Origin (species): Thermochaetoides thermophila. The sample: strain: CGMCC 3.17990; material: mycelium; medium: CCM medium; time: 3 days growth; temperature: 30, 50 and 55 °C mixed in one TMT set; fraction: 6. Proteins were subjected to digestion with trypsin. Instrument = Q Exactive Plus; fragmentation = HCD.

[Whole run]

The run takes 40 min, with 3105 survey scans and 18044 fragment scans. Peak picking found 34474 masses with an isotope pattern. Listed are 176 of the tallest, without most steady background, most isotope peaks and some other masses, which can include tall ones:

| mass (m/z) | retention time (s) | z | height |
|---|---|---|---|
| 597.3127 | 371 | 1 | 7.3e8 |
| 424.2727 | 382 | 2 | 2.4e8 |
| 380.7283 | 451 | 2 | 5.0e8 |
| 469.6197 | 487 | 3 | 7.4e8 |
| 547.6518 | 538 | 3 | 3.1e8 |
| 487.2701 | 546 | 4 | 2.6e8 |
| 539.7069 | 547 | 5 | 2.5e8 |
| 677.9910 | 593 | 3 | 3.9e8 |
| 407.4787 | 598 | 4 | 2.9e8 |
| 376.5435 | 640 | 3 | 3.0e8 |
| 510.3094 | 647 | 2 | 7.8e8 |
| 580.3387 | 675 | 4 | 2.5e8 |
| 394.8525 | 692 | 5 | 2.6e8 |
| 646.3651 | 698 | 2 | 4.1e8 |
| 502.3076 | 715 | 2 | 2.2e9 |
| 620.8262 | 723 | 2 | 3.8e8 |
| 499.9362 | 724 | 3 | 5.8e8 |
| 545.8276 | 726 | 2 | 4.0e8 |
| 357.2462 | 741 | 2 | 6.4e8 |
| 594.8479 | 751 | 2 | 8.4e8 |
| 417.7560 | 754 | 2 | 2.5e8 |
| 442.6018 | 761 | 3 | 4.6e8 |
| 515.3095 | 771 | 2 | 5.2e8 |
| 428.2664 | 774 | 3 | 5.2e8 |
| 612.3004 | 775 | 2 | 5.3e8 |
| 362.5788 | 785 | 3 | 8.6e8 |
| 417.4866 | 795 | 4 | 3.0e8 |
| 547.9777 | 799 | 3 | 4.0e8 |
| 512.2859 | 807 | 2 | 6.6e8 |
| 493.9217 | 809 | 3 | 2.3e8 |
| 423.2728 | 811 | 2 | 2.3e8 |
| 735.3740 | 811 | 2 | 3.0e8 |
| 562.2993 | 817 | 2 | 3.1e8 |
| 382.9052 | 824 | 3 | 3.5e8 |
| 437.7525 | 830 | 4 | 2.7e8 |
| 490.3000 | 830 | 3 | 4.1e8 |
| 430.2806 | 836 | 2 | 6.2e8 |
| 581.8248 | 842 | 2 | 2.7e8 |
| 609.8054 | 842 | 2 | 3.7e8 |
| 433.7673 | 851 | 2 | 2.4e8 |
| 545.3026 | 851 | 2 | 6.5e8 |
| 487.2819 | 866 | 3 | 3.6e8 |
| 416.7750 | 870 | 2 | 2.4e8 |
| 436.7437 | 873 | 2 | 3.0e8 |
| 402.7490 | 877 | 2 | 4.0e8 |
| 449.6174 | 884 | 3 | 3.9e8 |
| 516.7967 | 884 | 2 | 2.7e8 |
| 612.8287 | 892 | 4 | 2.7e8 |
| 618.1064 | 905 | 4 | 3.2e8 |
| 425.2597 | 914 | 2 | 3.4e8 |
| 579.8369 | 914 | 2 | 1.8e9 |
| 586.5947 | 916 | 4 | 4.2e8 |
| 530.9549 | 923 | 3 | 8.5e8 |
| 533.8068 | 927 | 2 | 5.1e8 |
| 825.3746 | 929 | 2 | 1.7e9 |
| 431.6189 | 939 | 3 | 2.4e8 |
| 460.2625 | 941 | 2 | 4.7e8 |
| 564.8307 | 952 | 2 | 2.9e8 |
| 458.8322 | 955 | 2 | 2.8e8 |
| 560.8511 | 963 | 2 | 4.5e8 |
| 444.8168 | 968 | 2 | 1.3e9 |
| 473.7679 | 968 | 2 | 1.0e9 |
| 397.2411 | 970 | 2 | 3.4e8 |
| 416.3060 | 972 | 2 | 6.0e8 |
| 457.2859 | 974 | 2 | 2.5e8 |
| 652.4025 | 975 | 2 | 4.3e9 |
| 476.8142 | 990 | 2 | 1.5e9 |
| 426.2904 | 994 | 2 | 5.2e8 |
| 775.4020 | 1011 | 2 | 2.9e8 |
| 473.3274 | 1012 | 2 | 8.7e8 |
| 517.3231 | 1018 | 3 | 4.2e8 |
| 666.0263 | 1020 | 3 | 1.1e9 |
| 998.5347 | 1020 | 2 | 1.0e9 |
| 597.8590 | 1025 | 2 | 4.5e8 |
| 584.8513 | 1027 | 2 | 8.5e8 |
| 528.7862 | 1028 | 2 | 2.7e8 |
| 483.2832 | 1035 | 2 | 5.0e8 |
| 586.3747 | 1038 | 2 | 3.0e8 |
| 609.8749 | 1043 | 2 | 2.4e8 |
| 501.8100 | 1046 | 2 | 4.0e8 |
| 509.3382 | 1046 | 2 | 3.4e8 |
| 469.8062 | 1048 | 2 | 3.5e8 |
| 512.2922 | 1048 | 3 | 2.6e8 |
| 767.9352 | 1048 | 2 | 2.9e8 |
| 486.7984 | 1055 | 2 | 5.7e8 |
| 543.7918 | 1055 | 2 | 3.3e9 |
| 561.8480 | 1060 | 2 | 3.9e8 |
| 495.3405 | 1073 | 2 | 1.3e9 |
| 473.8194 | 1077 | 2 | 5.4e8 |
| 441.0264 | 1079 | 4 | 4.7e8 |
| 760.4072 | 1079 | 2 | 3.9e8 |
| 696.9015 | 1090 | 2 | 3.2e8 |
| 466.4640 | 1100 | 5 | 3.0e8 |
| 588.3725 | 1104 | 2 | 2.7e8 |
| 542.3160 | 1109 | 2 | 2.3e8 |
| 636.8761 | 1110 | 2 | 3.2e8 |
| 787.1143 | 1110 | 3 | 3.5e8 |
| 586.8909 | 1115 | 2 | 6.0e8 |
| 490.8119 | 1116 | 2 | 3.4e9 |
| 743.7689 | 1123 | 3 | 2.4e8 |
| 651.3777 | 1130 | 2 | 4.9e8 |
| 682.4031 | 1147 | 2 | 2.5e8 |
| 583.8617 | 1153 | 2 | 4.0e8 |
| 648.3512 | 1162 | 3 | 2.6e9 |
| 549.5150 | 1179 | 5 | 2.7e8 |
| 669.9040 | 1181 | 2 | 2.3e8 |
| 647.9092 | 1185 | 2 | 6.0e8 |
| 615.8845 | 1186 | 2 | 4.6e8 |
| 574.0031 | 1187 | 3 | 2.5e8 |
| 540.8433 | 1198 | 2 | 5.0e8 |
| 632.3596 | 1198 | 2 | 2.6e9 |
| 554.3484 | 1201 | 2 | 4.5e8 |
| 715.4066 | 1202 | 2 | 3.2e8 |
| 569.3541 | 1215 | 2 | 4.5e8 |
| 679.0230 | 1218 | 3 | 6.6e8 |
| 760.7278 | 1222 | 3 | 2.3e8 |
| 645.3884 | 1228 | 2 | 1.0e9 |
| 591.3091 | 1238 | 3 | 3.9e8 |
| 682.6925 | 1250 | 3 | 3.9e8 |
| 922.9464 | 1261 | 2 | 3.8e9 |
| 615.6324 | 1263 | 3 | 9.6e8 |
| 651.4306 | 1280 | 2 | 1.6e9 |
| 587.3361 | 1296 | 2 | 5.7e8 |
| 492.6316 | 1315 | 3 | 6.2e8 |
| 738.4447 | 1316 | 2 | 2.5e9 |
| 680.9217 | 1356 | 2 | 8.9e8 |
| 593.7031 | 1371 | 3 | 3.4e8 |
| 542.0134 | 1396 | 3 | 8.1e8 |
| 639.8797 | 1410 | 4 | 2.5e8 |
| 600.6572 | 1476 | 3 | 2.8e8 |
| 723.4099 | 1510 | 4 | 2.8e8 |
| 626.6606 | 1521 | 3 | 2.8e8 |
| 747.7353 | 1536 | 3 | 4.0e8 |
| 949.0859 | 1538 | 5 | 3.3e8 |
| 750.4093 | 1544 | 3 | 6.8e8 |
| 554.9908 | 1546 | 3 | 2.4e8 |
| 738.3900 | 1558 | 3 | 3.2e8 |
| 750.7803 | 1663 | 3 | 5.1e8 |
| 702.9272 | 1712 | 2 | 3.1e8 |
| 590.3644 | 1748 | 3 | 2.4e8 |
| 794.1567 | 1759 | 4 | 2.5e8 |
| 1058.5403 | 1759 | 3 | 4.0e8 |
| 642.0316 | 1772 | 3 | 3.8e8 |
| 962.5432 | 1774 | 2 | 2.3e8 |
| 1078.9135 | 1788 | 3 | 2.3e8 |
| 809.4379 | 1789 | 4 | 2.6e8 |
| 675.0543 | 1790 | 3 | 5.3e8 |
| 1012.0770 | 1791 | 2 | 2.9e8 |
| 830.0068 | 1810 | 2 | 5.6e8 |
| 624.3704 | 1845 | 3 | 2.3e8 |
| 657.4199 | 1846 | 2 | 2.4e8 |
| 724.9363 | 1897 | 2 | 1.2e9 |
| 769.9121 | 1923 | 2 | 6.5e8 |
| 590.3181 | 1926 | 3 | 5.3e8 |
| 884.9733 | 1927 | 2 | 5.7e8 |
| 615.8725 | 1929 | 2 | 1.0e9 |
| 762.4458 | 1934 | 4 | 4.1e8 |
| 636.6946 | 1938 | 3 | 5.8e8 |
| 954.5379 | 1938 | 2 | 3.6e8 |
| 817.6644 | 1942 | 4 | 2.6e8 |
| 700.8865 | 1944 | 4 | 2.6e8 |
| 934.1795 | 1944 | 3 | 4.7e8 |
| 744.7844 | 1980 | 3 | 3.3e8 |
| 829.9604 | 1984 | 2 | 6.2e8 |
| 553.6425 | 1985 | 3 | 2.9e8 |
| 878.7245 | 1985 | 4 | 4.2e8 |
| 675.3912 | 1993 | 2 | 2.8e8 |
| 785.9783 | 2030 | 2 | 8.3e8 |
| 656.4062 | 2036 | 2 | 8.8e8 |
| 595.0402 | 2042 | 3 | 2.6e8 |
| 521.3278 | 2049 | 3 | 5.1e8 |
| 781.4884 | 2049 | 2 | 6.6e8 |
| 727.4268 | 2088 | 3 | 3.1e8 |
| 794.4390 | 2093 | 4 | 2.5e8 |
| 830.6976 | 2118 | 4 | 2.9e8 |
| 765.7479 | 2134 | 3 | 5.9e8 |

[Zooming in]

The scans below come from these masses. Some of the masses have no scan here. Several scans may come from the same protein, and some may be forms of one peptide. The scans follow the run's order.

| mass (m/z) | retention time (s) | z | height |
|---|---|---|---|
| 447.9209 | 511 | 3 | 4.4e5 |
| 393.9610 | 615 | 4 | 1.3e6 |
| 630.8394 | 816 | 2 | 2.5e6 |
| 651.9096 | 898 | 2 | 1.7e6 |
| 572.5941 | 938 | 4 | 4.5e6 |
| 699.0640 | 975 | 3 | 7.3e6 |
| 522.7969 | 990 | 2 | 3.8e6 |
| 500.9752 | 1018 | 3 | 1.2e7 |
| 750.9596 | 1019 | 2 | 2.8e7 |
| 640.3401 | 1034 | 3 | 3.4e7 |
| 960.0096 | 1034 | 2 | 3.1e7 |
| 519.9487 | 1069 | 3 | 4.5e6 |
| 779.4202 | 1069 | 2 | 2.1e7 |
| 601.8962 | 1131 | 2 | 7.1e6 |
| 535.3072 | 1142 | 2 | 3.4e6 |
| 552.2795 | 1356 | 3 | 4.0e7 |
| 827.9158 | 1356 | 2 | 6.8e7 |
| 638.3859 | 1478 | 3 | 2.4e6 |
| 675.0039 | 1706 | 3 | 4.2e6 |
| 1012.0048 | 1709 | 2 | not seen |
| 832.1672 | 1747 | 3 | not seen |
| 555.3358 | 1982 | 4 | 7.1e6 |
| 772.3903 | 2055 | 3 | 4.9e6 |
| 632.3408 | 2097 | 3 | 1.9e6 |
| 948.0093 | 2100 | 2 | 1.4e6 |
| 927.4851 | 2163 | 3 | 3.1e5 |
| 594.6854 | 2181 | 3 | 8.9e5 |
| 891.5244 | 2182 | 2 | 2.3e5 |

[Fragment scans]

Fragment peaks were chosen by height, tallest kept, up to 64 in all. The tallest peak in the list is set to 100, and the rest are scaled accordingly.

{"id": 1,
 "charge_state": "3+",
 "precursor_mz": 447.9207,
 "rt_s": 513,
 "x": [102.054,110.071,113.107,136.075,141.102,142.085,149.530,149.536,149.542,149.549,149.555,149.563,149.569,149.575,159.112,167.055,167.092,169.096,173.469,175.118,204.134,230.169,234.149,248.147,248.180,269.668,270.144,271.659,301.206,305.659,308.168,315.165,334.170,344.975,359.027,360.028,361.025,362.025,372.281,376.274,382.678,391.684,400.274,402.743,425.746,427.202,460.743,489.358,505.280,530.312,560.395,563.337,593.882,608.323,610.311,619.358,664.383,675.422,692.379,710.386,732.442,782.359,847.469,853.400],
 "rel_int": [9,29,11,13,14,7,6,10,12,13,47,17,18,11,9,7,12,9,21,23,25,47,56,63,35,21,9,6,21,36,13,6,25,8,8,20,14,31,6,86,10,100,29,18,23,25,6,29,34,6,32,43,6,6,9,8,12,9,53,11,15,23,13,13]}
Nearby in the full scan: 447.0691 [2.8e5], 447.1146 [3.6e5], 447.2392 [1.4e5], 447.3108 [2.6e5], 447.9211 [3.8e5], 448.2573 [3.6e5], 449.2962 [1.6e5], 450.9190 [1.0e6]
Labelled peaks: 376.274 is y1 +K(tmt), 489.358 is y2 +I, 560.395 is y3 +A, 782.359 is b4, 853.400 is b5 +A, 102.054 is Imm-E, 230.169 is tag ion
Proposed peptides: {"(tmt)-FEEM(ox)AIK(tmt)": "30%", "something unlisted": "70%"}
Source protein: BRCT domain-containing protein (CTHT_0043720, G0S8X0, Chaetomium thermophilum), if the peptide is right

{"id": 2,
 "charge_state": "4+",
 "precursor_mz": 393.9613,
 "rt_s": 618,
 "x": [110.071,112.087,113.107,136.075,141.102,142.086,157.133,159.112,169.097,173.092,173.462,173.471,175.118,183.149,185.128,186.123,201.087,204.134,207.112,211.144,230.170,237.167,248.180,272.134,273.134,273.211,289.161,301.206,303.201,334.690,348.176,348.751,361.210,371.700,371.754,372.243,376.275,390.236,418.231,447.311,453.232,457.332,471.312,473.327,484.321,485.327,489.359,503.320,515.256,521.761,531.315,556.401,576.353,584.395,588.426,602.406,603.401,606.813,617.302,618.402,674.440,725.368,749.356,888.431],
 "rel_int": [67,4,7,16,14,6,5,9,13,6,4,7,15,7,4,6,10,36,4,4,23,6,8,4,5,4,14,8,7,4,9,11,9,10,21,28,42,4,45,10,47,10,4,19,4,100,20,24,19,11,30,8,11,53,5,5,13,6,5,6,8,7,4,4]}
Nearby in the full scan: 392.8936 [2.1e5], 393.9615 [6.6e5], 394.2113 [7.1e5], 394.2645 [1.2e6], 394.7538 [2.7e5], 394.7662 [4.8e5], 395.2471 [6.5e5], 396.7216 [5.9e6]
Labelled peaks: 175.118 is y1 +R, 289.161 is y2 +N, 515.256 is y4 +PE, 371.700 is y6++ +AR, 453.232 is y7++ +Y, 521.761 is y8++ +H, 348.176 is y8+++, 606.813 is y10++ +GL, 361.210 is b1 +(tmt)-M, 418.231 is b2 +G, 531.315 is b3 +L, 334.690 is b4++ +H, 272.134 is y2-NH3, 725.368 is y6-NH3, 888.431 is y7-NH3, 390.236 is a2, 503.320 is a3, 110.071 is Imm-H, 112.087 is Imm-R-NH3, 136.075 is Imm-Y, 230.170 is tag ion
Proposed peptides: {"(tmt)-MGLHYARPENR": "99%"}
Source protein: Raptor N-terminal CASPase-like domain-containing protein (CTHT_0014610, G0S1S2, Chaetomium thermophilum)

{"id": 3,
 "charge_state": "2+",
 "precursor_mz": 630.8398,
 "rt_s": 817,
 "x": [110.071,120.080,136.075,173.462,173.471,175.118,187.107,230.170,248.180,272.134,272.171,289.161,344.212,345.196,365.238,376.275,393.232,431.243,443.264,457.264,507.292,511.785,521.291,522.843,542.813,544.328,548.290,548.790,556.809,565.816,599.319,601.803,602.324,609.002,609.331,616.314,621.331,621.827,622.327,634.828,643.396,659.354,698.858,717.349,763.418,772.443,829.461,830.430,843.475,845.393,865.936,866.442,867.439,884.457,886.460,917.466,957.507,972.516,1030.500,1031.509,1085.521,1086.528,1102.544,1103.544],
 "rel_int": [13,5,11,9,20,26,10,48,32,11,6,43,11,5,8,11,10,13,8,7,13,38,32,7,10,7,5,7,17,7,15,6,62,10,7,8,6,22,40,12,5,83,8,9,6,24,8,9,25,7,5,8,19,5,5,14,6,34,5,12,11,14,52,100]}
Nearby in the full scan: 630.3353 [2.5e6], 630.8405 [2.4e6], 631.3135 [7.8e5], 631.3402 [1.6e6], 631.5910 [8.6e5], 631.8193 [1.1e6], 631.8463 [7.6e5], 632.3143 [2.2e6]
Labelled peaks: 175.118 is y1 +R, 289.161 is y2 +N, 602.324 is y5 +IAE, 717.349 is y6 +D, 830.430 is y7 +I, 917.466 is y8 +S, 344.212 is b1 +(tmt)-N, 431.243 is b2 +S, 544.328 is b3 +I, 659.354 is b4 +D, 772.443 is b5 +I, 843.475 is b6 +A, 972.516 is b7 +E, 272.134 is y2-NH3, 622.327 is precursor-NH3++, 230.170 is tag ion
Proposed peptides: {"(tmt)-NSIDIAENR": "99%"}
Source protein: Acetyltransferase-like protein (CTHT_0049340, G0SB91, Chaetomium thermophilum)

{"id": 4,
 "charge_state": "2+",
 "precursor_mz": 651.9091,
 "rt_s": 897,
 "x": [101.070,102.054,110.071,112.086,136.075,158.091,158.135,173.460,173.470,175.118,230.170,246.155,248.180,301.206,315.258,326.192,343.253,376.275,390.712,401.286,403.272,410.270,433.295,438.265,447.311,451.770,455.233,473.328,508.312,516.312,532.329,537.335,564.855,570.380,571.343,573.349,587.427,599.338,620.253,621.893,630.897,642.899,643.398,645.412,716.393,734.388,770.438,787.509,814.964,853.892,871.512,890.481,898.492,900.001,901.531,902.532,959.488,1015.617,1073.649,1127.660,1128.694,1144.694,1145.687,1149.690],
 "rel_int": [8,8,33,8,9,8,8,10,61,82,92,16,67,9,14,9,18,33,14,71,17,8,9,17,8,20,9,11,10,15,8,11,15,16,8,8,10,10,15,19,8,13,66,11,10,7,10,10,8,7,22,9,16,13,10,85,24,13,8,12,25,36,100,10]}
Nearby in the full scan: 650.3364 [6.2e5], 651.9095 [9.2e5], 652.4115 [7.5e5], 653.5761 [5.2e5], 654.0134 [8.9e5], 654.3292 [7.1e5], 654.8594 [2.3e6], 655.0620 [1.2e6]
Labelled peaks: 175.118 is y1 +R, 401.286 is y3 +LL, 516.312 is y4 +D, 716.393 is y6 +AE, 587.427 is b1 +(tmt)-K(tmt), 787.509 is b3 +AE, 902.532 is b4 +D, 451.770 is b4++, 1015.617 is b5 +L, 508.312 is b5++, 1128.694 is b6 +L, 564.855 is b6++, 158.091 is y1-NH3, 642.899 is precursor-H2O++, 643.398 is precursor-NH3++, 102.054 is Imm-E, 112.086 is Imm-R-NH3, 230.170 is tag ion
Proposed peptides: {"(tmt)-K(tmt)AEDLLR": "90%"}
Source protein: T-complex protein 1 subunit theta-like protein (CTHT_0026160, G0S6B5, Chaetomium thermophilum)

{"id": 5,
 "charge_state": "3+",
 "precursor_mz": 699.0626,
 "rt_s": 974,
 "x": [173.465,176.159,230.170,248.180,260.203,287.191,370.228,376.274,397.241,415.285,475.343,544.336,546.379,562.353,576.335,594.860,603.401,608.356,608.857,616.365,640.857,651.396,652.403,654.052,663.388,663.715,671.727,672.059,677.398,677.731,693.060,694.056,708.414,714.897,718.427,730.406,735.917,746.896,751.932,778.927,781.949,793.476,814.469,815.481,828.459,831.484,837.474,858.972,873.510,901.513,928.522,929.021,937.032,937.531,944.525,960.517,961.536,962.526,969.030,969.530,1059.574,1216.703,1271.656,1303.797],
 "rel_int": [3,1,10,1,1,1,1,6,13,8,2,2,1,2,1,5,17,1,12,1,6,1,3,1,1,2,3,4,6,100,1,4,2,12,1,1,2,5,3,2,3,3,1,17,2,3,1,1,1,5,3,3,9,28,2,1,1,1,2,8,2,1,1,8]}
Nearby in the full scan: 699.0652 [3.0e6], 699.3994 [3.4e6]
Labelled peaks: 376.274 is y1 +K(tmt), 475.343 is y2 +V, 546.379 is y3 +A, 603.401 is y4 +G, 718.427 is y5 +D, 815.481 is y6 +P, 944.525 is y7 +E, 651.396 is y8++ +K(tmt), 708.414 is y9++ +N, 781.949 is y10++ +F, 831.484 is y11++ +V, 287.191 is b1 +(tmt)-G, 576.335 is b6++, 640.857 is b7++ +E, 746.896 is b9++ +PD, 370.228 is b2-CH4SO, 616.365 is b4-CH4SO, 730.406 is b5-CH4SO, 1216.703 is b7-CH4SO, 677.731 is precursor-CH4SO+++, 693.060 is precursor-H2O+++, 230.170 is tag ion
Proposed peptides: {"(tmt)-GM(ox)VFNK(tmt)EPDGAVK(tmt)": "99%"}
Source protein: T-complex protein 1 subunit theta-like protein (CTHT_0026160, G0S6B5, Chaetomium thermophilum)

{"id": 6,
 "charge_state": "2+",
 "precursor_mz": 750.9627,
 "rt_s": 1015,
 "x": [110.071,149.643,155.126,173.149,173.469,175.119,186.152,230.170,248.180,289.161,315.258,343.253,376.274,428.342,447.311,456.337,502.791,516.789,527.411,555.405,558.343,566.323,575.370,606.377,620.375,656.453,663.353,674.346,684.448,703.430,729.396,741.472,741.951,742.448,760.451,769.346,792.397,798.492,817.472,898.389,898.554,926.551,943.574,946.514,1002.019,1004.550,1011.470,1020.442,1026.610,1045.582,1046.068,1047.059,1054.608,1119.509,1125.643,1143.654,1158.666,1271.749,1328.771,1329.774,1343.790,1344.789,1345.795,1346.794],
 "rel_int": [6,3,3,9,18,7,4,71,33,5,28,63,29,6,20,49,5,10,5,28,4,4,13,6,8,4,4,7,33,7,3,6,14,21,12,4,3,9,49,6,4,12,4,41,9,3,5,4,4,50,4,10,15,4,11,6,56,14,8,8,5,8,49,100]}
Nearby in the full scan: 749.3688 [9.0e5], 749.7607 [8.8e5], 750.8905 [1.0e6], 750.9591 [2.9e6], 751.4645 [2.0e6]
Labelled peaks: 376.274 is y1 +K(tmt), 447.311 is y2 +A, 575.370 is y3 +Q, 703.430 is y4 +Q, 760.451 is y5 +G, 817.472 is y6 +G, 946.514 is y7 +E, 1045.582 is y8 +V, 1158.666 is y9 +I, 343.253 is b1 +(tmt)-I, 456.337 is b2 +I, 555.405 is b3 +V, 684.448 is b4 +E, 741.472 is b5 +G, 798.492 is b6 +G, 926.551 is b7 +Q, 1054.608 is b8 +Q, 1125.643 is b9 +A, 558.343 is y3-NH3, 315.258 is a1, 428.342 is a2, 527.411 is a3, 656.453 is a4, 898.554 is a7, 1026.610 is a8, 741.951 is precursor-H2O++, 742.448 is precursor-NH3++, 230.170 is tag ion
Proposed peptides: {"(tmt)-IIVEGGQQAK(tmt)": "99%"}
Source protein: ATP-grasp domain-containing protein (CTHT_0064190, G0SEL7, Chaetomium thermophilum)

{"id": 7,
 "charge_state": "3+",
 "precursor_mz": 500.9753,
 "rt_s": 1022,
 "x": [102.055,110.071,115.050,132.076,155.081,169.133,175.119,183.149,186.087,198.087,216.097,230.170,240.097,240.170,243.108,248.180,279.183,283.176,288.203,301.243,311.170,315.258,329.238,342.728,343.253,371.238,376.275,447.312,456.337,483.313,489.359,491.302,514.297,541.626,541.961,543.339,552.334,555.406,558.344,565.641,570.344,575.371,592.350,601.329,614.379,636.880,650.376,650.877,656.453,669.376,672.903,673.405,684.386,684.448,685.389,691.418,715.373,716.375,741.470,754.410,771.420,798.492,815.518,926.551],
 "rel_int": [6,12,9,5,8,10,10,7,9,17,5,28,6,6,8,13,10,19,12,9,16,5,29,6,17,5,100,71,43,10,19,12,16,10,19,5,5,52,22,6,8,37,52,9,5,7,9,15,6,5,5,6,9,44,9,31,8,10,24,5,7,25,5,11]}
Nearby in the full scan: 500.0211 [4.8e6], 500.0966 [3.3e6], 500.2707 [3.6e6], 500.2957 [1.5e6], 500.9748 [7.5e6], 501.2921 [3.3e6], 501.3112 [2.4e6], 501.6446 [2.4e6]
Same neutral mass as scan 6, at another charge and at about the same time. Shared peaks include scan 6's b3, b4, b5, b6, b7, y1, y2 and y3.
Labelled peaks: 376.275 is y1 +K(tmt), 447.312 is y2 +A, 575.371 is y3 +Q, 343.253 is b1 +(tmt)-I, 456.337 is b2 +I, 555.406 is b3 +V, 684.448 is b4 +E, 741.470 is b5 +G, 798.492 is b6 +G, 926.551 is b7 +Q, 558.344 is y3-NH3, 315.258 is a1, 656.453 is a4, 115.050 is int(GG), 186.087 is int(GQ), 243.108 is int(GGQ), 102.055 is Imm-E, 230.170 is tag ion
Proposed peptides: {"(tmt)-IIVEGGQQAK(tmt)": "99%"}
Source protein: ATP-grasp domain-containing protein (CTHT_0064190, G0SEL7, Chaetomium thermophilum)
Likely interfering peptide: (tmt)-VPGSNSPVTNVNSPEIR (4+), giving 175.119 is y1, 288.203 is y2, 483.313 is b3, 514.297 is y4, 570.344 is b4, 601.329 is y5, 684.386 is b5, 715.373 is y6, 771.420 is b6

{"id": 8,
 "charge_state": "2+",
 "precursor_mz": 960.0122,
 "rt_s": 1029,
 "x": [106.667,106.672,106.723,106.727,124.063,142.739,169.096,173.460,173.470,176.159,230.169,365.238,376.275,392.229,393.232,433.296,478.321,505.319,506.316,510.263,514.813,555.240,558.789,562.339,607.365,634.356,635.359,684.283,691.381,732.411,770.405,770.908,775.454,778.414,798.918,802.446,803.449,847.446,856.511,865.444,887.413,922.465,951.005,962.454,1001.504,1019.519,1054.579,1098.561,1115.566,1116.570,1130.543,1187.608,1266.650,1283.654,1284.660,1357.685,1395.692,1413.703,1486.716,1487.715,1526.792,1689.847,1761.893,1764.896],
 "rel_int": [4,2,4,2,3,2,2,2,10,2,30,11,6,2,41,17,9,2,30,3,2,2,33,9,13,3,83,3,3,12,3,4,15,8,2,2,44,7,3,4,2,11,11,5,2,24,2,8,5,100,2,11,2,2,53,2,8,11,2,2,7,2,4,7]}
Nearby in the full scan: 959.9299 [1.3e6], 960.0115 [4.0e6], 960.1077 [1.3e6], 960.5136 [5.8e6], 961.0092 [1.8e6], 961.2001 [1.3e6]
Labelled peaks: 376.275 is y1 +K(tmt), 433.296 is y2 +G, 562.339 is y3 +E, 691.381 is y4 +E, 778.414 is y5 +S, 865.444 is y6 +S, 922.465 is y7 +G, 1019.519 is y8 +P, 510.263 is y8++, 1116.570 is y9 +P, 558.789 is y9++, 1187.608 is y10 +A, 1284.660 is y11 +P, 1413.703 is y12 +E, 1526.792 is y13 +I, 393.232 is b1 +(tmt)-Y, 506.316 is b2 +I, 635.359 is b3 +E, 732.411 is b4 +P, 803.449 is b5 +A, 1054.579 is b8 +PPG, 1357.685 is b11 +SSE, 1486.716 is b12 +E, 1001.504 is y8-H2O, 1098.561 is y9-H2O, 1266.650 is y11-H2O, 1395.692 is y12-H2O, 365.238 is a1, 478.321 is a2, 607.365 is a3, 775.454 is a5, 951.005 is precursor-H2O++, 169.096 is int(PA), 555.240 is int(PPGSSE), 230.169 is tag ion, 1487.715 is b12 13C
Proposed peptides: {"(tmt)-YIEPAPPGSSEEGK(tmt)": "99%"}
Source protein: Putative inorganic phosphate transporter protein (CTHT_0007540, G0RYQ7, Chaetomium thermophilum)

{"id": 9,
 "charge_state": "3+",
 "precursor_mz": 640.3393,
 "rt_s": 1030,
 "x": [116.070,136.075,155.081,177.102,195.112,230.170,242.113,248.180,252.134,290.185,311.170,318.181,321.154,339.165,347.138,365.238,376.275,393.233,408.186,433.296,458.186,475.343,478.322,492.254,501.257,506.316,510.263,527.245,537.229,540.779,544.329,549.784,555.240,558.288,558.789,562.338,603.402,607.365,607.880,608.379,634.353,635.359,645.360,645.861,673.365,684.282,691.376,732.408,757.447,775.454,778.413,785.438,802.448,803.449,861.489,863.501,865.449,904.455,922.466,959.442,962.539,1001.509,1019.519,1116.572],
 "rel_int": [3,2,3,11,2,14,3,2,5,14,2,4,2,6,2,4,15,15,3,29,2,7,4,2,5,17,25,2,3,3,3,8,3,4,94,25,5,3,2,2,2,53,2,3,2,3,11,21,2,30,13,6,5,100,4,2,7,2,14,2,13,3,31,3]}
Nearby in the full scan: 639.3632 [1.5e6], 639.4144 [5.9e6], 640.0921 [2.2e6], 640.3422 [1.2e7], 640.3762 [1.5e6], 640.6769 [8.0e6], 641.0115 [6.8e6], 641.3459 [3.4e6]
Same neutral mass as scan 8, at another charge and at about the same time. Recurring here: that scan's y4, y5, y6, y7, y8, y8++, y9 and y9++.
Labelled peaks: 376.275 is y1 +K(tmt), 433.296 is y2 +G, 562.338 is y3 +E, 691.376 is y4 +E, 778.413 is y5 +S, 865.449 is y6 +S, 922.466 is y7 +G, 1019.519 is y8 +P, 510.263 is y8++, 1116.572 is y9 +P, 558.789 is y9++, 393.233 is b1 +(tmt)-Y, 506.316 is b2 +I, 635.359 is b3 +E, 732.408 is b4 +P, 803.449 is b5 +A, 544.329 is y3-H2O, 673.365 is y4-H2O, 904.455 is y7-H2O, 1001.509 is y8-H2O, 501.257 is y8-H2O++, 549.784 is y9-H2O++, 785.438 is b5-H2O, 365.238 is a1, 478.322 is a2, 607.365 is a3, 775.454 is a5, 155.081 is int(PG), 195.112 is int(PP), 242.113 is int(PGS), 252.134 is int(PPG), 339.165 is int(PPGS), 458.186 is int(PGSSE), 555.240 is int(PPGSSE), 136.075 is Imm-Y, 230.170 is tag ion
Proposed peptides: {"(tmt)-YIEPAPPGSSEEGK(tmt)": "99%"}
Source protein: Putative inorganic phosphate transporter protein (CTHT_0007540, G0RYQ7, Chaetomium thermophilum)

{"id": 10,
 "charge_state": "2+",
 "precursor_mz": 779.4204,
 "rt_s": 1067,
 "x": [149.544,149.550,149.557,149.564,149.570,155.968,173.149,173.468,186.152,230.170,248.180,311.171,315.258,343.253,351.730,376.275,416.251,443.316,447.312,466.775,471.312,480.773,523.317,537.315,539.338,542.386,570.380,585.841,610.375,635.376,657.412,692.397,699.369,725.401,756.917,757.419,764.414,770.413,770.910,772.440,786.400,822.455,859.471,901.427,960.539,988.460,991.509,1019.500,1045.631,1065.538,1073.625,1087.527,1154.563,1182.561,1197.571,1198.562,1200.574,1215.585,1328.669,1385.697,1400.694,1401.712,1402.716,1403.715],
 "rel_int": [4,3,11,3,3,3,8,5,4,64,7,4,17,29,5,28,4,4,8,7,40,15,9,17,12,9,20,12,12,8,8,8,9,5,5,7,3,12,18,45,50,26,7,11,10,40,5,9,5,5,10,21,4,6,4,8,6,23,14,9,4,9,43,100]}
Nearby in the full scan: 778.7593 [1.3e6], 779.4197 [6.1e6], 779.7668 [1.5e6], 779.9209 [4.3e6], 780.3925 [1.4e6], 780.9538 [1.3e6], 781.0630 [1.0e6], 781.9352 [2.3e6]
Labelled peaks: 376.275 is y1 +K(tmt), 539.338 is y2 +Y, 699.369 is y3 +C(cam), 786.400 is y4 +S, 901.427 is y5 +D, 988.460 is y6 +S, 1087.527 is y7 +V, 1215.585 is y8 +Q, 343.253 is b1 +(tmt)-L, 471.312 is b2 +Q, 570.380 is b3 +V, 657.412 is b4 +S, 772.440 is b5 +D, 859.471 is b6 +S, 1019.500 is b7 +C(cam), 1182.561 is b8 +Y, 1197.571 is y8-H2O, 1198.562 is y8-NH3, 315.258 is a1, 443.316 is a2, 542.386 is a3, 991.509 is a7, 1154.563 is a8, 770.413 is precursor-H2O++, 770.910 is precursor-NH3++, 230.170 is tag ion
Proposed peptides: {"(tmt)-LQVSDSC(cam)YK(tmt)": "99%"}
Source protein: ATP-grasp domain-containing protein (CTHT_0064190, G0SEL7, Chaetomium thermophilum)

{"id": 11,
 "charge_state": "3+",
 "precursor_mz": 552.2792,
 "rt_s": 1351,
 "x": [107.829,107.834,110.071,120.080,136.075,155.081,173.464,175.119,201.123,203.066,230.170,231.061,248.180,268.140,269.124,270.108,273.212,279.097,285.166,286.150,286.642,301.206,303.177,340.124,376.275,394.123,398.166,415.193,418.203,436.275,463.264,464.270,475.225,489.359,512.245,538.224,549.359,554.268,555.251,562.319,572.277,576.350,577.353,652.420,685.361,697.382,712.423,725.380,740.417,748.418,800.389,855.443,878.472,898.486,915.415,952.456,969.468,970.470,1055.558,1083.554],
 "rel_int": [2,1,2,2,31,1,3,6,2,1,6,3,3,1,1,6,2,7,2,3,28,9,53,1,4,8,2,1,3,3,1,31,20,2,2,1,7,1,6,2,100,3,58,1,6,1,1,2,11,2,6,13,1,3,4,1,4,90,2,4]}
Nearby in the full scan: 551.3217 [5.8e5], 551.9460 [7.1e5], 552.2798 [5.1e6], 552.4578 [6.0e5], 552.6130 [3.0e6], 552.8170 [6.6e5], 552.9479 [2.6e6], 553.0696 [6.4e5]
Labelled peaks: 175.119 is y1 +R, 303.177 is y2 +Q, 418.203 is y3 +D, 475.225 is y4 +G, 572.277 is y5 +P, 286.642 is y5++, 685.361 is y6 +L, 800.389 is y7 +D, 915.415 is y8 +D, 301.206 is b1 +(tmt)-A, 464.270 is b2 +Y, 577.353 is b3 +I, 740.417 is b4 +Y, 855.443 is b5 +D, 970.470 is b6 +D, 1083.554 is b7 +L, 285.166 is y2-H2O, 286.150 is y2-NH3, 554.268 is y5-H2O, 555.251 is y5-NH3, 952.456 is b6-H2O, 273.212 is a1, 436.275 is a2, 549.359 is a3, 712.423 is a4, 1055.558 is a7, 155.081 is int(PG), 203.066 is int(DD-CO), 231.061 is int(DD), 270.108 is int(PGD), 279.097 is int(YD), 394.123 is int(YDD), 398.166 is int(PGDQ), 136.075 is Imm-Y, 230.170 is tag ion
Proposed peptides: {"(tmt)-AYIYDDLPGDQR": "99%"}
Source protein: Acireductone dioxygenase (ADI1, G0S532, Chaetomium thermophilum)

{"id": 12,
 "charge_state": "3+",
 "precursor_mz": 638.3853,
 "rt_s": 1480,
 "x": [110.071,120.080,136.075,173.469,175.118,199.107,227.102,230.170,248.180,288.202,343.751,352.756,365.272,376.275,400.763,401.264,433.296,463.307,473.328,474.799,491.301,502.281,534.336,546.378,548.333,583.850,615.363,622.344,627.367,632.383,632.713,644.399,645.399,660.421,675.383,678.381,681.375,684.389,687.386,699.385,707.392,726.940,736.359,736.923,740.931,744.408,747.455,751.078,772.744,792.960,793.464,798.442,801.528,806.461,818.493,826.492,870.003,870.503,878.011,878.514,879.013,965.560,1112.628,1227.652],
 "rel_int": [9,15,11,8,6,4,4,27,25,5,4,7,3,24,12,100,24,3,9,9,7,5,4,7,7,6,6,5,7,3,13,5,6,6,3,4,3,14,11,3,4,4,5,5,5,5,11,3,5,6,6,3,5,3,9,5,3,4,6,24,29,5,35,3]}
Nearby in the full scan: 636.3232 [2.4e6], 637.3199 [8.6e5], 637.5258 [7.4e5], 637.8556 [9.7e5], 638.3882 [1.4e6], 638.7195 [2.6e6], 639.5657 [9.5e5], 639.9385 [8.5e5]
Labelled peaks: none
Proposed peptides: unidentified

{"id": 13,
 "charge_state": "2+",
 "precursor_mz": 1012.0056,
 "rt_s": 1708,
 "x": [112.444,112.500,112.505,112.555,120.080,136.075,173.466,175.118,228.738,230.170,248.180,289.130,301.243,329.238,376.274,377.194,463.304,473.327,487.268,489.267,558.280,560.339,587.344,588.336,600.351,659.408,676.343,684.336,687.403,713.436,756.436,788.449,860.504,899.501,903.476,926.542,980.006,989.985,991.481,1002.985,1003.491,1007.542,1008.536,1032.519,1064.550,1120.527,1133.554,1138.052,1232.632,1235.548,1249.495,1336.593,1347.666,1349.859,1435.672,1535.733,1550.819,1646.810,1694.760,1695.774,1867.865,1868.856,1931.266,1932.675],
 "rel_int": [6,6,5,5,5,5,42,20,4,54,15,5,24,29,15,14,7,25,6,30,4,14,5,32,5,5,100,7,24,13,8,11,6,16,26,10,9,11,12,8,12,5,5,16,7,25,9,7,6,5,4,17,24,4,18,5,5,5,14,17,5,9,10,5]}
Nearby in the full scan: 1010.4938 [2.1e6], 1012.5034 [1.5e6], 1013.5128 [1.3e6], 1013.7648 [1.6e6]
Labelled peaks: 175.118 is y1 +R, 377.194 is y3 +AM, 676.343 is y6 +GLE, 991.481 is y9 +TVD, 1120.527 is y10 +E, 1235.548 is y11 +D, 1336.593 is y12 +T, 1435.672 is y13 +V, 1694.760 is y15 +C(cam)V, 329.238 is b1 +(tmt)-V, 489.267 is b2 +C(cam), 588.336 is b3 +V, 687.403 is b4 +V, 788.449 is b5 +T, 903.476 is b6 +D, 1032.519 is b7 +E, 1133.554 is b8 +T, 1232.632 is b9 +V, 1347.666 is b10 +D, 1646.810 is b13 +GLE, 289.130 is y2-NH3, 301.243 is a1, 560.339 is a3, 659.408 is a4, 1002.985 is precursor-H2O++, 1003.491 is precursor-NH3++, 230.170 is tag ion, 1695.774 is y15 13C
Proposed peptides: {"(tmt)-VC(cam)VVTDETVDGLEAMR": "99%"}
Source protein: Sulfite reductase [NADPH] flavoprotein component-like protein (CTHT_0043350, G0S8T8, Chaetomium thermophilum)

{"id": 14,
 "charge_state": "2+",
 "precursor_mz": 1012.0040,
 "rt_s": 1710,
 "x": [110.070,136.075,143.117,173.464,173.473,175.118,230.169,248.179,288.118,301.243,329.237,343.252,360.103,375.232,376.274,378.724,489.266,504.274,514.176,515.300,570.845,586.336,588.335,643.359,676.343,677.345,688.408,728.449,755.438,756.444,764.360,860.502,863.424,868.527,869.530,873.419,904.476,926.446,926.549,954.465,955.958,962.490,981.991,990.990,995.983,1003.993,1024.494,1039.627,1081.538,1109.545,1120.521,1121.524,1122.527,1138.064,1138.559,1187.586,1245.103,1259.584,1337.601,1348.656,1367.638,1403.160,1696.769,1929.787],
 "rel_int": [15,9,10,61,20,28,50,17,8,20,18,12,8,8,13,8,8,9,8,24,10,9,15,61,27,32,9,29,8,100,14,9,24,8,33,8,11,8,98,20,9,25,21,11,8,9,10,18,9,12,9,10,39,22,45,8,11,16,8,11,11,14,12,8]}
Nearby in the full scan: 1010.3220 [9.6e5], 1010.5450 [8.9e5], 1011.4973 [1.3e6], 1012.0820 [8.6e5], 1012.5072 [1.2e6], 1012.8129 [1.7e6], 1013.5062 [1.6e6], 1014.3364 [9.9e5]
Same precursor as scan 13 and at about the same time. Recurring here: scan 13's b1, b2, b3, y1, y6 and y10.
Labelled peaks: 175.118 is y1 +R, 676.343 is y6, 1120.521 is y10, 329.237 is b1 +(tmt)-V, 489.266 is b2 +C(cam), 588.335 is b3 +V, 301.243 is a1, 230.169 is tag ion, 1121.524 is y10 13C
Proposed peptides: {"(tmt)-VC(cam)VVTDETVDGLEAMR": "90%"}
Source protein: Sulfite reductase [NADPH] flavoprotein component-like protein (CTHT_0043350, G0S8T8, Chaetomium thermophilum)

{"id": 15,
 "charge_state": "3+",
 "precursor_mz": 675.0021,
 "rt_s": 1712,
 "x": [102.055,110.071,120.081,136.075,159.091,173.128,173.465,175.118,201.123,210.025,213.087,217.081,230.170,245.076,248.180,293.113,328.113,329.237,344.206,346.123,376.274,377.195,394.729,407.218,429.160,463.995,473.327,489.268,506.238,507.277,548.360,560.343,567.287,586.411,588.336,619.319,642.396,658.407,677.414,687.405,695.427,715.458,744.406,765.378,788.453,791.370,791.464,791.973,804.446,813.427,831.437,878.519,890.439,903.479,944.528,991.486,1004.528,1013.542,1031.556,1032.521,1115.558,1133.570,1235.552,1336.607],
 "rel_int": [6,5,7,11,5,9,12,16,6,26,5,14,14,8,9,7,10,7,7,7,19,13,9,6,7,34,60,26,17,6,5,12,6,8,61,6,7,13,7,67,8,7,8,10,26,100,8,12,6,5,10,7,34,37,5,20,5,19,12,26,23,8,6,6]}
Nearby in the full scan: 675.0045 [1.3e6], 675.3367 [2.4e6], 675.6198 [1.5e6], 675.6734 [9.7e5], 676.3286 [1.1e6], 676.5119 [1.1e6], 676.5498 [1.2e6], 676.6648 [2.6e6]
Same neutral mass as scan 14, at another charge and at about the same time. Recurring here: scan 14's b1, b2, b3 and y1.
Labelled peaks: 175.118 is y1 +R, 377.195 is y3 +AM, 506.238 is y4 +E, 619.319 is y5 +L, 791.370 is y7 +DG, 890.439 is y8 +V, 991.486 is y9 +T, 1235.552 is y11 +DE, 1336.607 is y12 +T, 329.237 is b1 +(tmt)-V, 489.268 is b2 +C(cam), 588.336 is b3 +V, 687.405 is b4 +V, 788.453 is b5 +T, 903.479 is b6 +D, 1032.521 is b7 +E, 1133.570 is b8 +T, 1115.558 is b8-H2O, 560.343 is a3, 1004.528 is a7, 173.128 is int(VT-CO), 201.123 is int(VT), 217.081 is int(TD), 245.076 is int(DE), 328.113 is int(TDE-H2O), 346.123 is int(TDE), 102.055 is Imm-E, 230.170 is tag ion
Proposed peptides: {"(tmt)-VC(cam)VVTDETVDGLEAMR": "99%"}
Source protein: Sulfite reductase [NADPH] flavoprotein component-like protein (CTHT_0043350, G0S8T8, Chaetomium thermophilum)

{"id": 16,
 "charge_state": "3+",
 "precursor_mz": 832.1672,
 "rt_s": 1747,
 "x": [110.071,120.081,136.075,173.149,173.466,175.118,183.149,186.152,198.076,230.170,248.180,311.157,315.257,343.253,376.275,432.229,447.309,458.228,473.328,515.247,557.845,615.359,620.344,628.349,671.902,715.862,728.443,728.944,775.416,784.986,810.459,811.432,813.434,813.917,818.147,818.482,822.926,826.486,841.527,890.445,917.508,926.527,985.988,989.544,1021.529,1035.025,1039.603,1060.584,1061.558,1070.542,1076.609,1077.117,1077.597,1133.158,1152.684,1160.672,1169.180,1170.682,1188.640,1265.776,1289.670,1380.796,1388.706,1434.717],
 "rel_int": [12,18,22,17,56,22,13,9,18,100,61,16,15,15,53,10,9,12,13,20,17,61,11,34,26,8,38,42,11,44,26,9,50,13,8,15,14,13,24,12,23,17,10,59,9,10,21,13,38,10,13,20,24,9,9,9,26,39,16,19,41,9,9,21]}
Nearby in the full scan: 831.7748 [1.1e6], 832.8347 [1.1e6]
Labelled peaks: 175.118 is y1 +R, 813.434 is y7, 926.527 is y8 +L, 1039.603 is y9 +I, 1152.684 is y10 +L, 1265.776 is y11 +L, 1380.796 is y12 +D, 1076.609 is y17++, 343.253 is b1 +(tmt)-I, 557.845 is b6++, 615.359 is b7++ +D, 671.902 is b8++ +L, 728.443 is b9++ +L, 784.986 is b10++ +I, 841.527 is b11++ +L, 315.257 is a1, 826.486 is precursor-NH3+++, 110.071 is Imm-H, 136.075 is Imm-Y, 230.170 is tag ion, 728.944 is b9++ 13C, 1077.117 is y17++ 13C
Proposed peptides: {"(tmt)-IAVEK(tmt)DDLLILPAGIYHR": "90%"}
Source protein: Acireductone dioxygenase (ADI1, G0S532, Chaetomium thermophilum)

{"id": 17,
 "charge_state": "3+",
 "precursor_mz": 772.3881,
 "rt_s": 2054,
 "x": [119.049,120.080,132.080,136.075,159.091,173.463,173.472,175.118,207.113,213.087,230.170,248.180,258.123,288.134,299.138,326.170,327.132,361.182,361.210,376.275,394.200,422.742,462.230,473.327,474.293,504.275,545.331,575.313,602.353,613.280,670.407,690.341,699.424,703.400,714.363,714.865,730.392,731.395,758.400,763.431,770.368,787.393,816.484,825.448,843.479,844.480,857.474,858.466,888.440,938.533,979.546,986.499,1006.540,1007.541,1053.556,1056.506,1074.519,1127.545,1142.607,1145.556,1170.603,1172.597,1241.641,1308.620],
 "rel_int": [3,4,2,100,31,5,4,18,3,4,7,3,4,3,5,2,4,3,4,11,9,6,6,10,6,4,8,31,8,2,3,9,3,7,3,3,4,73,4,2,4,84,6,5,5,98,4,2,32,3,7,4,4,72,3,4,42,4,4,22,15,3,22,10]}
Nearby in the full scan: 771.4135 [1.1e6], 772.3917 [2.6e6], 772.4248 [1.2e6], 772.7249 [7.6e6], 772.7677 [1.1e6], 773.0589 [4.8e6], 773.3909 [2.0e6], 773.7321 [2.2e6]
Labelled peaks: 175.118 is y1 +R, 361.182 is y3 +AD, 462.230 is y4 +T, 575.313 is y5 +L, 690.341 is y6 +D, 787.393 is y7 +P, 394.200 is y7++, 888.440 is y8 +T, 1074.519 is y9 +W, 1145.556 is y10 +A, 1308.620 is y11 +Y, 361.210 is b1 +(tmt)-M, 474.293 is b2 +L, 545.331 is b3 +A, 602.353 is b4 +G, 731.395 is b5 +E, 844.480 is b6 +L, 1007.541 is b7 +Y, 1170.603 is b8 +Y, 1241.641 is b9 +A, 770.368 is y7-NH3, 1056.506 is y9-H2O, 1127.545 is y10-H2O, 703.400 is a5, 816.484 is a6, 979.546 is a7, 1142.607 is a8, 213.087 is int(PD), 258.123 is int(AW), 288.134 is int(WT), 299.138 is int(YY-CO), 326.170 is int(PDL), 327.132 is int(YY), 613.280 is int(PDLTAD), 136.075 is Imm-Y, 159.091 is Imm-W, 230.170 is tag ion
Proposed peptides: {"(tmt)-MLAGELYYAWTPDLTADR": "99%"}
Source protein: Acetyltransferase-like protein (CTHT_0049340, G0SB91, Chaetomium thermophilum)

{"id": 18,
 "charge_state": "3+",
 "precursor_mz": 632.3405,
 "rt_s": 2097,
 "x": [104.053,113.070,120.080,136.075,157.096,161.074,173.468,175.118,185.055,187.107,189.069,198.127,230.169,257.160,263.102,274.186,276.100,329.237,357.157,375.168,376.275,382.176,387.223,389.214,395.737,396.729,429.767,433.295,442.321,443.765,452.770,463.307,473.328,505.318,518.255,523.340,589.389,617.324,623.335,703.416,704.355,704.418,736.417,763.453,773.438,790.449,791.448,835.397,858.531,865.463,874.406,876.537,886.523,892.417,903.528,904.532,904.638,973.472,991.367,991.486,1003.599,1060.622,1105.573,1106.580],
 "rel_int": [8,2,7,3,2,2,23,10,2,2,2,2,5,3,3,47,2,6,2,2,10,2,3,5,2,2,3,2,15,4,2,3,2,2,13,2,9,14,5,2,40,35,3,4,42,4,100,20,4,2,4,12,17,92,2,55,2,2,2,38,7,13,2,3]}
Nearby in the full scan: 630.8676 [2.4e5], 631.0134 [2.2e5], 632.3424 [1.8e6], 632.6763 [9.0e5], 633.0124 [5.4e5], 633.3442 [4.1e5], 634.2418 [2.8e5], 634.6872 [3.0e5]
Labelled peaks: 175.118 is y1 +R, 274.186 is y2 +V, 389.214 is y3 +D, 518.255 is y4 +E, 617.324 is y5 +V, 704.355 is y6 +S, 835.397 is y7 +M, 892.417 is y8 +G, 991.486 is y9 +V, 329.237 is b1 +(tmt)-V, 442.321 is b2 +I, 589.389 is b3 +F, 704.418 is b4 +D, 791.448 is b5 +S, 904.532 is b6 +I, 1003.599 is b7 +V, 1060.622 is b8 +G, 257.160 is y2-NH3, 874.406 is y8-H2O, 973.472 is y9-H2O, 773.438 is b5-H2O, 886.523 is b6-H2O, 763.453 is a5, 876.537 is a6, 157.096 is int(VG), 161.074 is int(GM-CO), 187.107 is int(SV), 189.069 is int(GM), 263.102 is int(FD), 276.100 is int(GMS), 375.168 is int(VGMS), 104.053 is Imm-M, 120.080 is Imm-F, 230.169 is tag ion
Proposed peptides: {"(tmt)-VIFDSIVGMSVEDVR": "99%"}
Source protein: Putative RNA polymerase II transcription factor (CTHT_0043170, G0SAR0, Chaetomium thermophilum)

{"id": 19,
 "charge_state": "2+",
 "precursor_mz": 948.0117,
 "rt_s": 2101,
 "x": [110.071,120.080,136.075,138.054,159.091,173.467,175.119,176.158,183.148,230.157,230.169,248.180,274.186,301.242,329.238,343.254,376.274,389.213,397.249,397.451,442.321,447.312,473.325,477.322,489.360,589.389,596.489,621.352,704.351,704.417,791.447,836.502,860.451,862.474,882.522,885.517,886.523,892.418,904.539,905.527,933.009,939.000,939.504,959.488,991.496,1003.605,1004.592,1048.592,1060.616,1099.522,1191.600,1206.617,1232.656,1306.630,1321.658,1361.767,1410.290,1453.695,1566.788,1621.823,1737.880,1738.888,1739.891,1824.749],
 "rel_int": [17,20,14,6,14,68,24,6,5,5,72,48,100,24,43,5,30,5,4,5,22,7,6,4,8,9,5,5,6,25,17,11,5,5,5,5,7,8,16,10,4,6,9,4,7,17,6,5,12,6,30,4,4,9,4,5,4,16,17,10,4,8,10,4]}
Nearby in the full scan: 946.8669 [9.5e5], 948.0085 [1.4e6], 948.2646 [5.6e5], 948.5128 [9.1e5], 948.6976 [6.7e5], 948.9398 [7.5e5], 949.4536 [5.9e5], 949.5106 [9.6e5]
Same neutral mass as scan 18, in a different charge state and at about the same time. The peaks in common include that scan's b6, b7, b8, y1, y2, y3, y6 and y8.
Labelled peaks: 175.119 is y1 +R, 274.186 is y2 +V, 389.213 is y3 +D, 704.351 is y6 +SVE, 892.418 is y8 +GM, 1191.600 is y11 +SIV, 1306.630 is y12 +D, 1453.695 is y13 +F, 1566.788 is y14 +I, 329.238 is b1 +(tmt)-V, 442.321 is b2 +I, 589.389 is b3 +F, 704.417 is b4 +D, 791.447 is b5 +S, 904.539 is b6 +I, 1003.605 is b7 +V, 1060.616 is b8 +G, 1621.823 is b13, 886.523 is b6-H2O, 301.242 is a1, 939.000 is precursor-H2O++, 939.504 is precursor-NH3++, 120.080 is Imm-F, 230.169 is tag ion
Proposed peptides: {"(tmt)-VIFDSIVGMSVEDVR": "99%"}
Source protein: Putative RNA polymerase II transcription factor (CTHT_0043170, G0SAR0, Chaetomium thermophilum)

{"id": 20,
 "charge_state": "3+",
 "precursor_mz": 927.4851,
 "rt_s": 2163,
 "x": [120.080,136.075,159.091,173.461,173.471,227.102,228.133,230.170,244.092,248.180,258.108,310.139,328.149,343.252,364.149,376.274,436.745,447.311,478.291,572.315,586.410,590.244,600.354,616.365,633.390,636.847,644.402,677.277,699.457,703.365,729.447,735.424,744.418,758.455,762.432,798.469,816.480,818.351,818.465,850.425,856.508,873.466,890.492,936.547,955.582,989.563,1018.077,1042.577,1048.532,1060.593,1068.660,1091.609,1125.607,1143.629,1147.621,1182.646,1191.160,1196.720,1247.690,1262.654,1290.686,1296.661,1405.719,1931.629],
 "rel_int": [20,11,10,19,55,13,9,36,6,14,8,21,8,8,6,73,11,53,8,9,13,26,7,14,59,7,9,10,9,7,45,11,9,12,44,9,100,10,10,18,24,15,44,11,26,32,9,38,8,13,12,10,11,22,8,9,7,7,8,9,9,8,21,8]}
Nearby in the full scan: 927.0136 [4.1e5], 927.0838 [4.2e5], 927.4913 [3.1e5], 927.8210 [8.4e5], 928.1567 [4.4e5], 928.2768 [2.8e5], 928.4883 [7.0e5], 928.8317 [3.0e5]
Labelled peaks: 376.274 is y1 +K(tmt), 447.311 is y2 +A, 633.390 is y3 +W, 762.432 is y4 +E, 890.492 is y5 +Q, 989.563 is y6 +V, 1060.593 is y7 +A, 1147.621 is y8 +S, 1262.654 is y9 +D, 343.252 is b1 +(tmt)-I, 616.365 is b3 +WS, 729.447 is b4 +I, 816.480 is b5 +S, 1042.577 is b7 +PE, 1143.629 is b8 +T, 1290.686 is b9 +F, 1405.719 is b10 +D, 744.418 is y4-H2O, 873.466 is y5-NH3, 436.745 is y5-H2O++, 798.469 is b5-H2O, 1125.607 is b8-H2O, 227.102 is int(PE), 228.133 is int(VQ), 258.108 is int(QE), 310.139 is int(PET-H2O), 328.149 is int(PET), 364.149 is int(TFD), 590.244 is int(PETFD), 120.080 is Imm-F, 159.091 is Imm-W, 230.170 is tag ion
Proposed peptides: {"(tmt)-IWSISPETFDLDSAVQEWAK(tmt)": "99%"}
Source protein: Sulfite reductase [NADPH] flavoprotein component-like protein (CTHT_0043350, G0S8T8, Chaetomium thermophilum)

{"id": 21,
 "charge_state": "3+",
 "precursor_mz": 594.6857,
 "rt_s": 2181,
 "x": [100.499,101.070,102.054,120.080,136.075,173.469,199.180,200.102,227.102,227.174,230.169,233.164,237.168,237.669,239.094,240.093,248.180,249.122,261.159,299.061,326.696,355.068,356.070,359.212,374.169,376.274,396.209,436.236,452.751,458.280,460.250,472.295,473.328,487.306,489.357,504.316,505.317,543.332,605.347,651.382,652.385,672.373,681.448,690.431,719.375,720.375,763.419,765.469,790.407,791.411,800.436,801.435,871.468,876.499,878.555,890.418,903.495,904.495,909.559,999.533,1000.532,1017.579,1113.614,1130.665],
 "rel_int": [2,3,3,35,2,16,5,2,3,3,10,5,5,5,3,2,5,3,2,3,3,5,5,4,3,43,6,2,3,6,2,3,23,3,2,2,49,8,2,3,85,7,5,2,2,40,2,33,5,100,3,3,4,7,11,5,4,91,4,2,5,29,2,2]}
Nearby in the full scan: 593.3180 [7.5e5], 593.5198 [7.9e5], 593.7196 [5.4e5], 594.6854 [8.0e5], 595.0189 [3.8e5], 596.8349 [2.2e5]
Labelled peaks: 376.274 is y1 +K(tmt), 505.317 is y2 +E, 652.385 is y3 +F, 326.696 is y3++, 765.469 is y4 +L, 878.555 is y5 +L, 359.212 is b1 +(tmt)-E, 458.280 is b2 +V, 605.347 is b3 +F, 720.375 is b4 +D, 791.411 is b5 +A, 904.495 is b6 +I, 1017.579 is b7 +L, 1130.665 is b8 +L, 487.306 is y2-H2O, 763.419 is a5, 876.499 is a6, 199.180 is int(IL-CO), 227.174 is int(IL), 233.164 is int(LF-CO), 261.159 is int(LF), 102.054 is Imm-E, 120.080 is Imm-F, 230.169 is tag ion
Proposed peptides: {"(tmt)-EVFDAILLFEK(tmt)": "99%"}
Source protein: Inheritance of peroxisomes protein 1 (CTHT_0048900, G0SB50, Chaetomium thermophilum)

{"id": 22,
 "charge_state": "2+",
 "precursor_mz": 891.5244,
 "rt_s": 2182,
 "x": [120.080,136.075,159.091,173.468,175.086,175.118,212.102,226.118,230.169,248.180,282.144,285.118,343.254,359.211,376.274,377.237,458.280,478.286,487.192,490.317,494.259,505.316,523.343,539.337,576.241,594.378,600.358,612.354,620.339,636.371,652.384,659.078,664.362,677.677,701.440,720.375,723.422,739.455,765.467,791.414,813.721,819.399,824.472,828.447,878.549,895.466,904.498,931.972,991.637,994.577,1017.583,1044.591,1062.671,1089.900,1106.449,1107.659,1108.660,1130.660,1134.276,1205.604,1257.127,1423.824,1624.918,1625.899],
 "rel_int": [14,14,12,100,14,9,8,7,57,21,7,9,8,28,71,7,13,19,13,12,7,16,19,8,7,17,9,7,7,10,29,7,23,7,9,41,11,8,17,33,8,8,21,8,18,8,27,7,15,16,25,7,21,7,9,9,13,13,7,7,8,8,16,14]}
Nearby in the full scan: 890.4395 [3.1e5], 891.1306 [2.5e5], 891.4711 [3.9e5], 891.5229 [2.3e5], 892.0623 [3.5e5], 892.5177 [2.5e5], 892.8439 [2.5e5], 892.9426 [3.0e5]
The same neutral mass as scan 21, in a different charge state and at about the same time. Shared peaks include that scan's b6, b7, b8, y1, y2, y3, y4 and y5.
Labelled peaks: 376.274 is y1 +K(tmt), 505.316 is y2 +E, 652.384 is y3 +F, 765.467 is y4 +L, 878.549 is y5 +L, 991.637 is y6 +I, 1062.671 is y7 +A, 1423.824 is y10 +VFD, 359.211 is b1 +(tmt)-E, 458.280 is b2 +V, 720.375 is b4 +FD, 791.414 is b5 +A, 904.498 is b6 +I, 1017.583 is b7 +L, 1130.660 is b8 +L, 120.080 is Imm-F, 230.169 is tag ion
Proposed peptides: {"(tmt)-EVFDAILLFEK(tmt)": "99%"}
Source protein: Inheritance of peroxisomes protein 1 (CTHT_0048900, G0SB50, Chaetomium thermophilum)

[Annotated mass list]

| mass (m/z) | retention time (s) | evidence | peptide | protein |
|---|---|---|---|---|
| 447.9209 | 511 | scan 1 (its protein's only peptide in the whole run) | (tmt)-FEEM(ox)AIK(tmt) (only a guess) | BRCT domain-containing protein (G0S8X0), if the peptide is right (rests on one peptide) |
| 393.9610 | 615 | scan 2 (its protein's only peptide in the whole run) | (tmt)-MGLHYARPENR | Raptor N-terminal CASPase-like domain-containing protein (G0S1S2) (rests on one peptide) |
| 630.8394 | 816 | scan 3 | (tmt)-NSIDIAENR | Acetyltransferase-like protein (G0SB91) |
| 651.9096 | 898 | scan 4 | (tmt)-K(tmt)AEDLLR | T-complex protein 1 subunit theta-like protein (G0S6B5) |
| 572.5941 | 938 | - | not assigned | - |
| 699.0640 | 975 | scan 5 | (tmt)-GM(ox)VFNK(tmt)EPDGAVK(tmt) | T-complex protein 1 subunit theta-like protein (G0S6B5) |
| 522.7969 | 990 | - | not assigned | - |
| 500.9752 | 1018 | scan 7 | (tmt)-IIVEGGQQAK(tmt) | ATP-grasp domain-containing protein (G0SEL7) |
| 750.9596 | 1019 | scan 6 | (tmt)-IIVEGGQQAK(tmt) | ATP-grasp domain-containing protein (G0SEL7) |
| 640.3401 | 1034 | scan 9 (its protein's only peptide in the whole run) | (tmt)-YIEPAPPGSSEEGK(tmt) | Putative inorganic phosphate transporter protein (G0RYQ7) (rests on one peptide) |
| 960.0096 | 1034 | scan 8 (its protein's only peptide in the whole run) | (tmt)-YIEPAPPGSSEEGK(tmt) | Putative inorganic phosphate transporter protein (G0RYQ7) (rests on one peptide) |
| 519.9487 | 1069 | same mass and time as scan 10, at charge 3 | (tmt)-LQVSDSC(cam)YK(tmt) | ATP-grasp domain-containing protein (G0SEL7) |
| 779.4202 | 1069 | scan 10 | (tmt)-LQVSDSC(cam)YK(tmt) | ATP-grasp domain-containing protein (G0SEL7) |
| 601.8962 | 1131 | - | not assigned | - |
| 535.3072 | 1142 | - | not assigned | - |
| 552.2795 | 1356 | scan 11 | (tmt)-AYIYDDLPGDQR | ADI1 |
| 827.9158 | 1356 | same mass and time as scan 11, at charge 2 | (tmt)-AYIYDDLPGDQR | ADI1 |
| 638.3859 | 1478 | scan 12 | not assigned | - |
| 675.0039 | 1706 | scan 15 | (tmt)-VC(cam)VVTDETVDGLEAMR | Sulfite reductase [NADPH] flavoprotein component-like protein (G0S8T8) |
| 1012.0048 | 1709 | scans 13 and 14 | (tmt)-VC(cam)VVTDETVDGLEAMR | Sulfite reductase [NADPH] flavoprotein component-like protein (G0S8T8) |
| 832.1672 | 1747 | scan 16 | (tmt)-IAVEK(tmt)DDLLILPAGIYHR | ADI1 |
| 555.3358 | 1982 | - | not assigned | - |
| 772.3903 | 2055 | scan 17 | (tmt)-MLAGELYYAWTPDLTADR | Acetyltransferase-like protein (G0SB91) |
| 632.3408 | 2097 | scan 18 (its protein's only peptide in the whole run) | (tmt)-VIFDSIVGMSVEDVR | Putative RNA polymerase II transcription factor (G0SAR0) (rests on one peptide) |
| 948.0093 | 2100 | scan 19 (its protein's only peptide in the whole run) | (tmt)-VIFDSIVGMSVEDVR | Putative RNA polymerase II transcription factor (G0SAR0) (rests on one peptide) |
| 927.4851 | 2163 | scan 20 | (tmt)-IWSISPETFDLDSAVQEWAK(tmt) | Sulfite reductase [NADPH] flavoprotein component-like protein (G0S8T8) |
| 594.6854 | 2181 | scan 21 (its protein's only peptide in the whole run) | (tmt)-EVFDAILLFEK(tmt) | Inheritance of peroxisomes protein 1 (G0SB50) (rests on one peptide) |
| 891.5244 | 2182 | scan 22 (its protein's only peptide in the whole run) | (tmt)-EVFDAILLFEK(tmt) | Inheritance of peroxisomes protein 1 (G0SB50) (rests on one peptide) |

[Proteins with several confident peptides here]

- Scans 3 and 17: 2 peptides of Acetyltransferase-like protein (CTHT_0049340, G0SB91, Chaetomium thermophilum). These scans cover residues 4-12 and 15-32 of its 226 residues.
- Scans 4 and 5: 2 peptides of T-complex protein 1 subunit theta-like protein (CTHT_0026160, G0S6B5, Chaetomium thermophilum). These scans cover residues 113-119 and 220-232 of its 547 residues.
- Scans 6, 7 and 10: 2 peptides of ATP-grasp domain-containing protein (CTHT_0064190, G0SEL7, Chaetomium thermophilum). These scans cover residues 560-568 and 741-750 of its 752 residues.
- Scans 11 and 16: 2 peptides of Acireductone dioxygenase (ADI1, G0S532, Chaetomium thermophilum). These scans cover residues 3-14 and 110-127 of its 169 residues.
- Scans 13, 14, 15 and 20: 2 peptides of Sulfite reductase [NADPH] flavoprotein component-like protein (CTHT_0043350, G0S8T8, Chaetomium thermophilum). These scans cover residues 31-50 and 1140-1155 of its 1530 residues.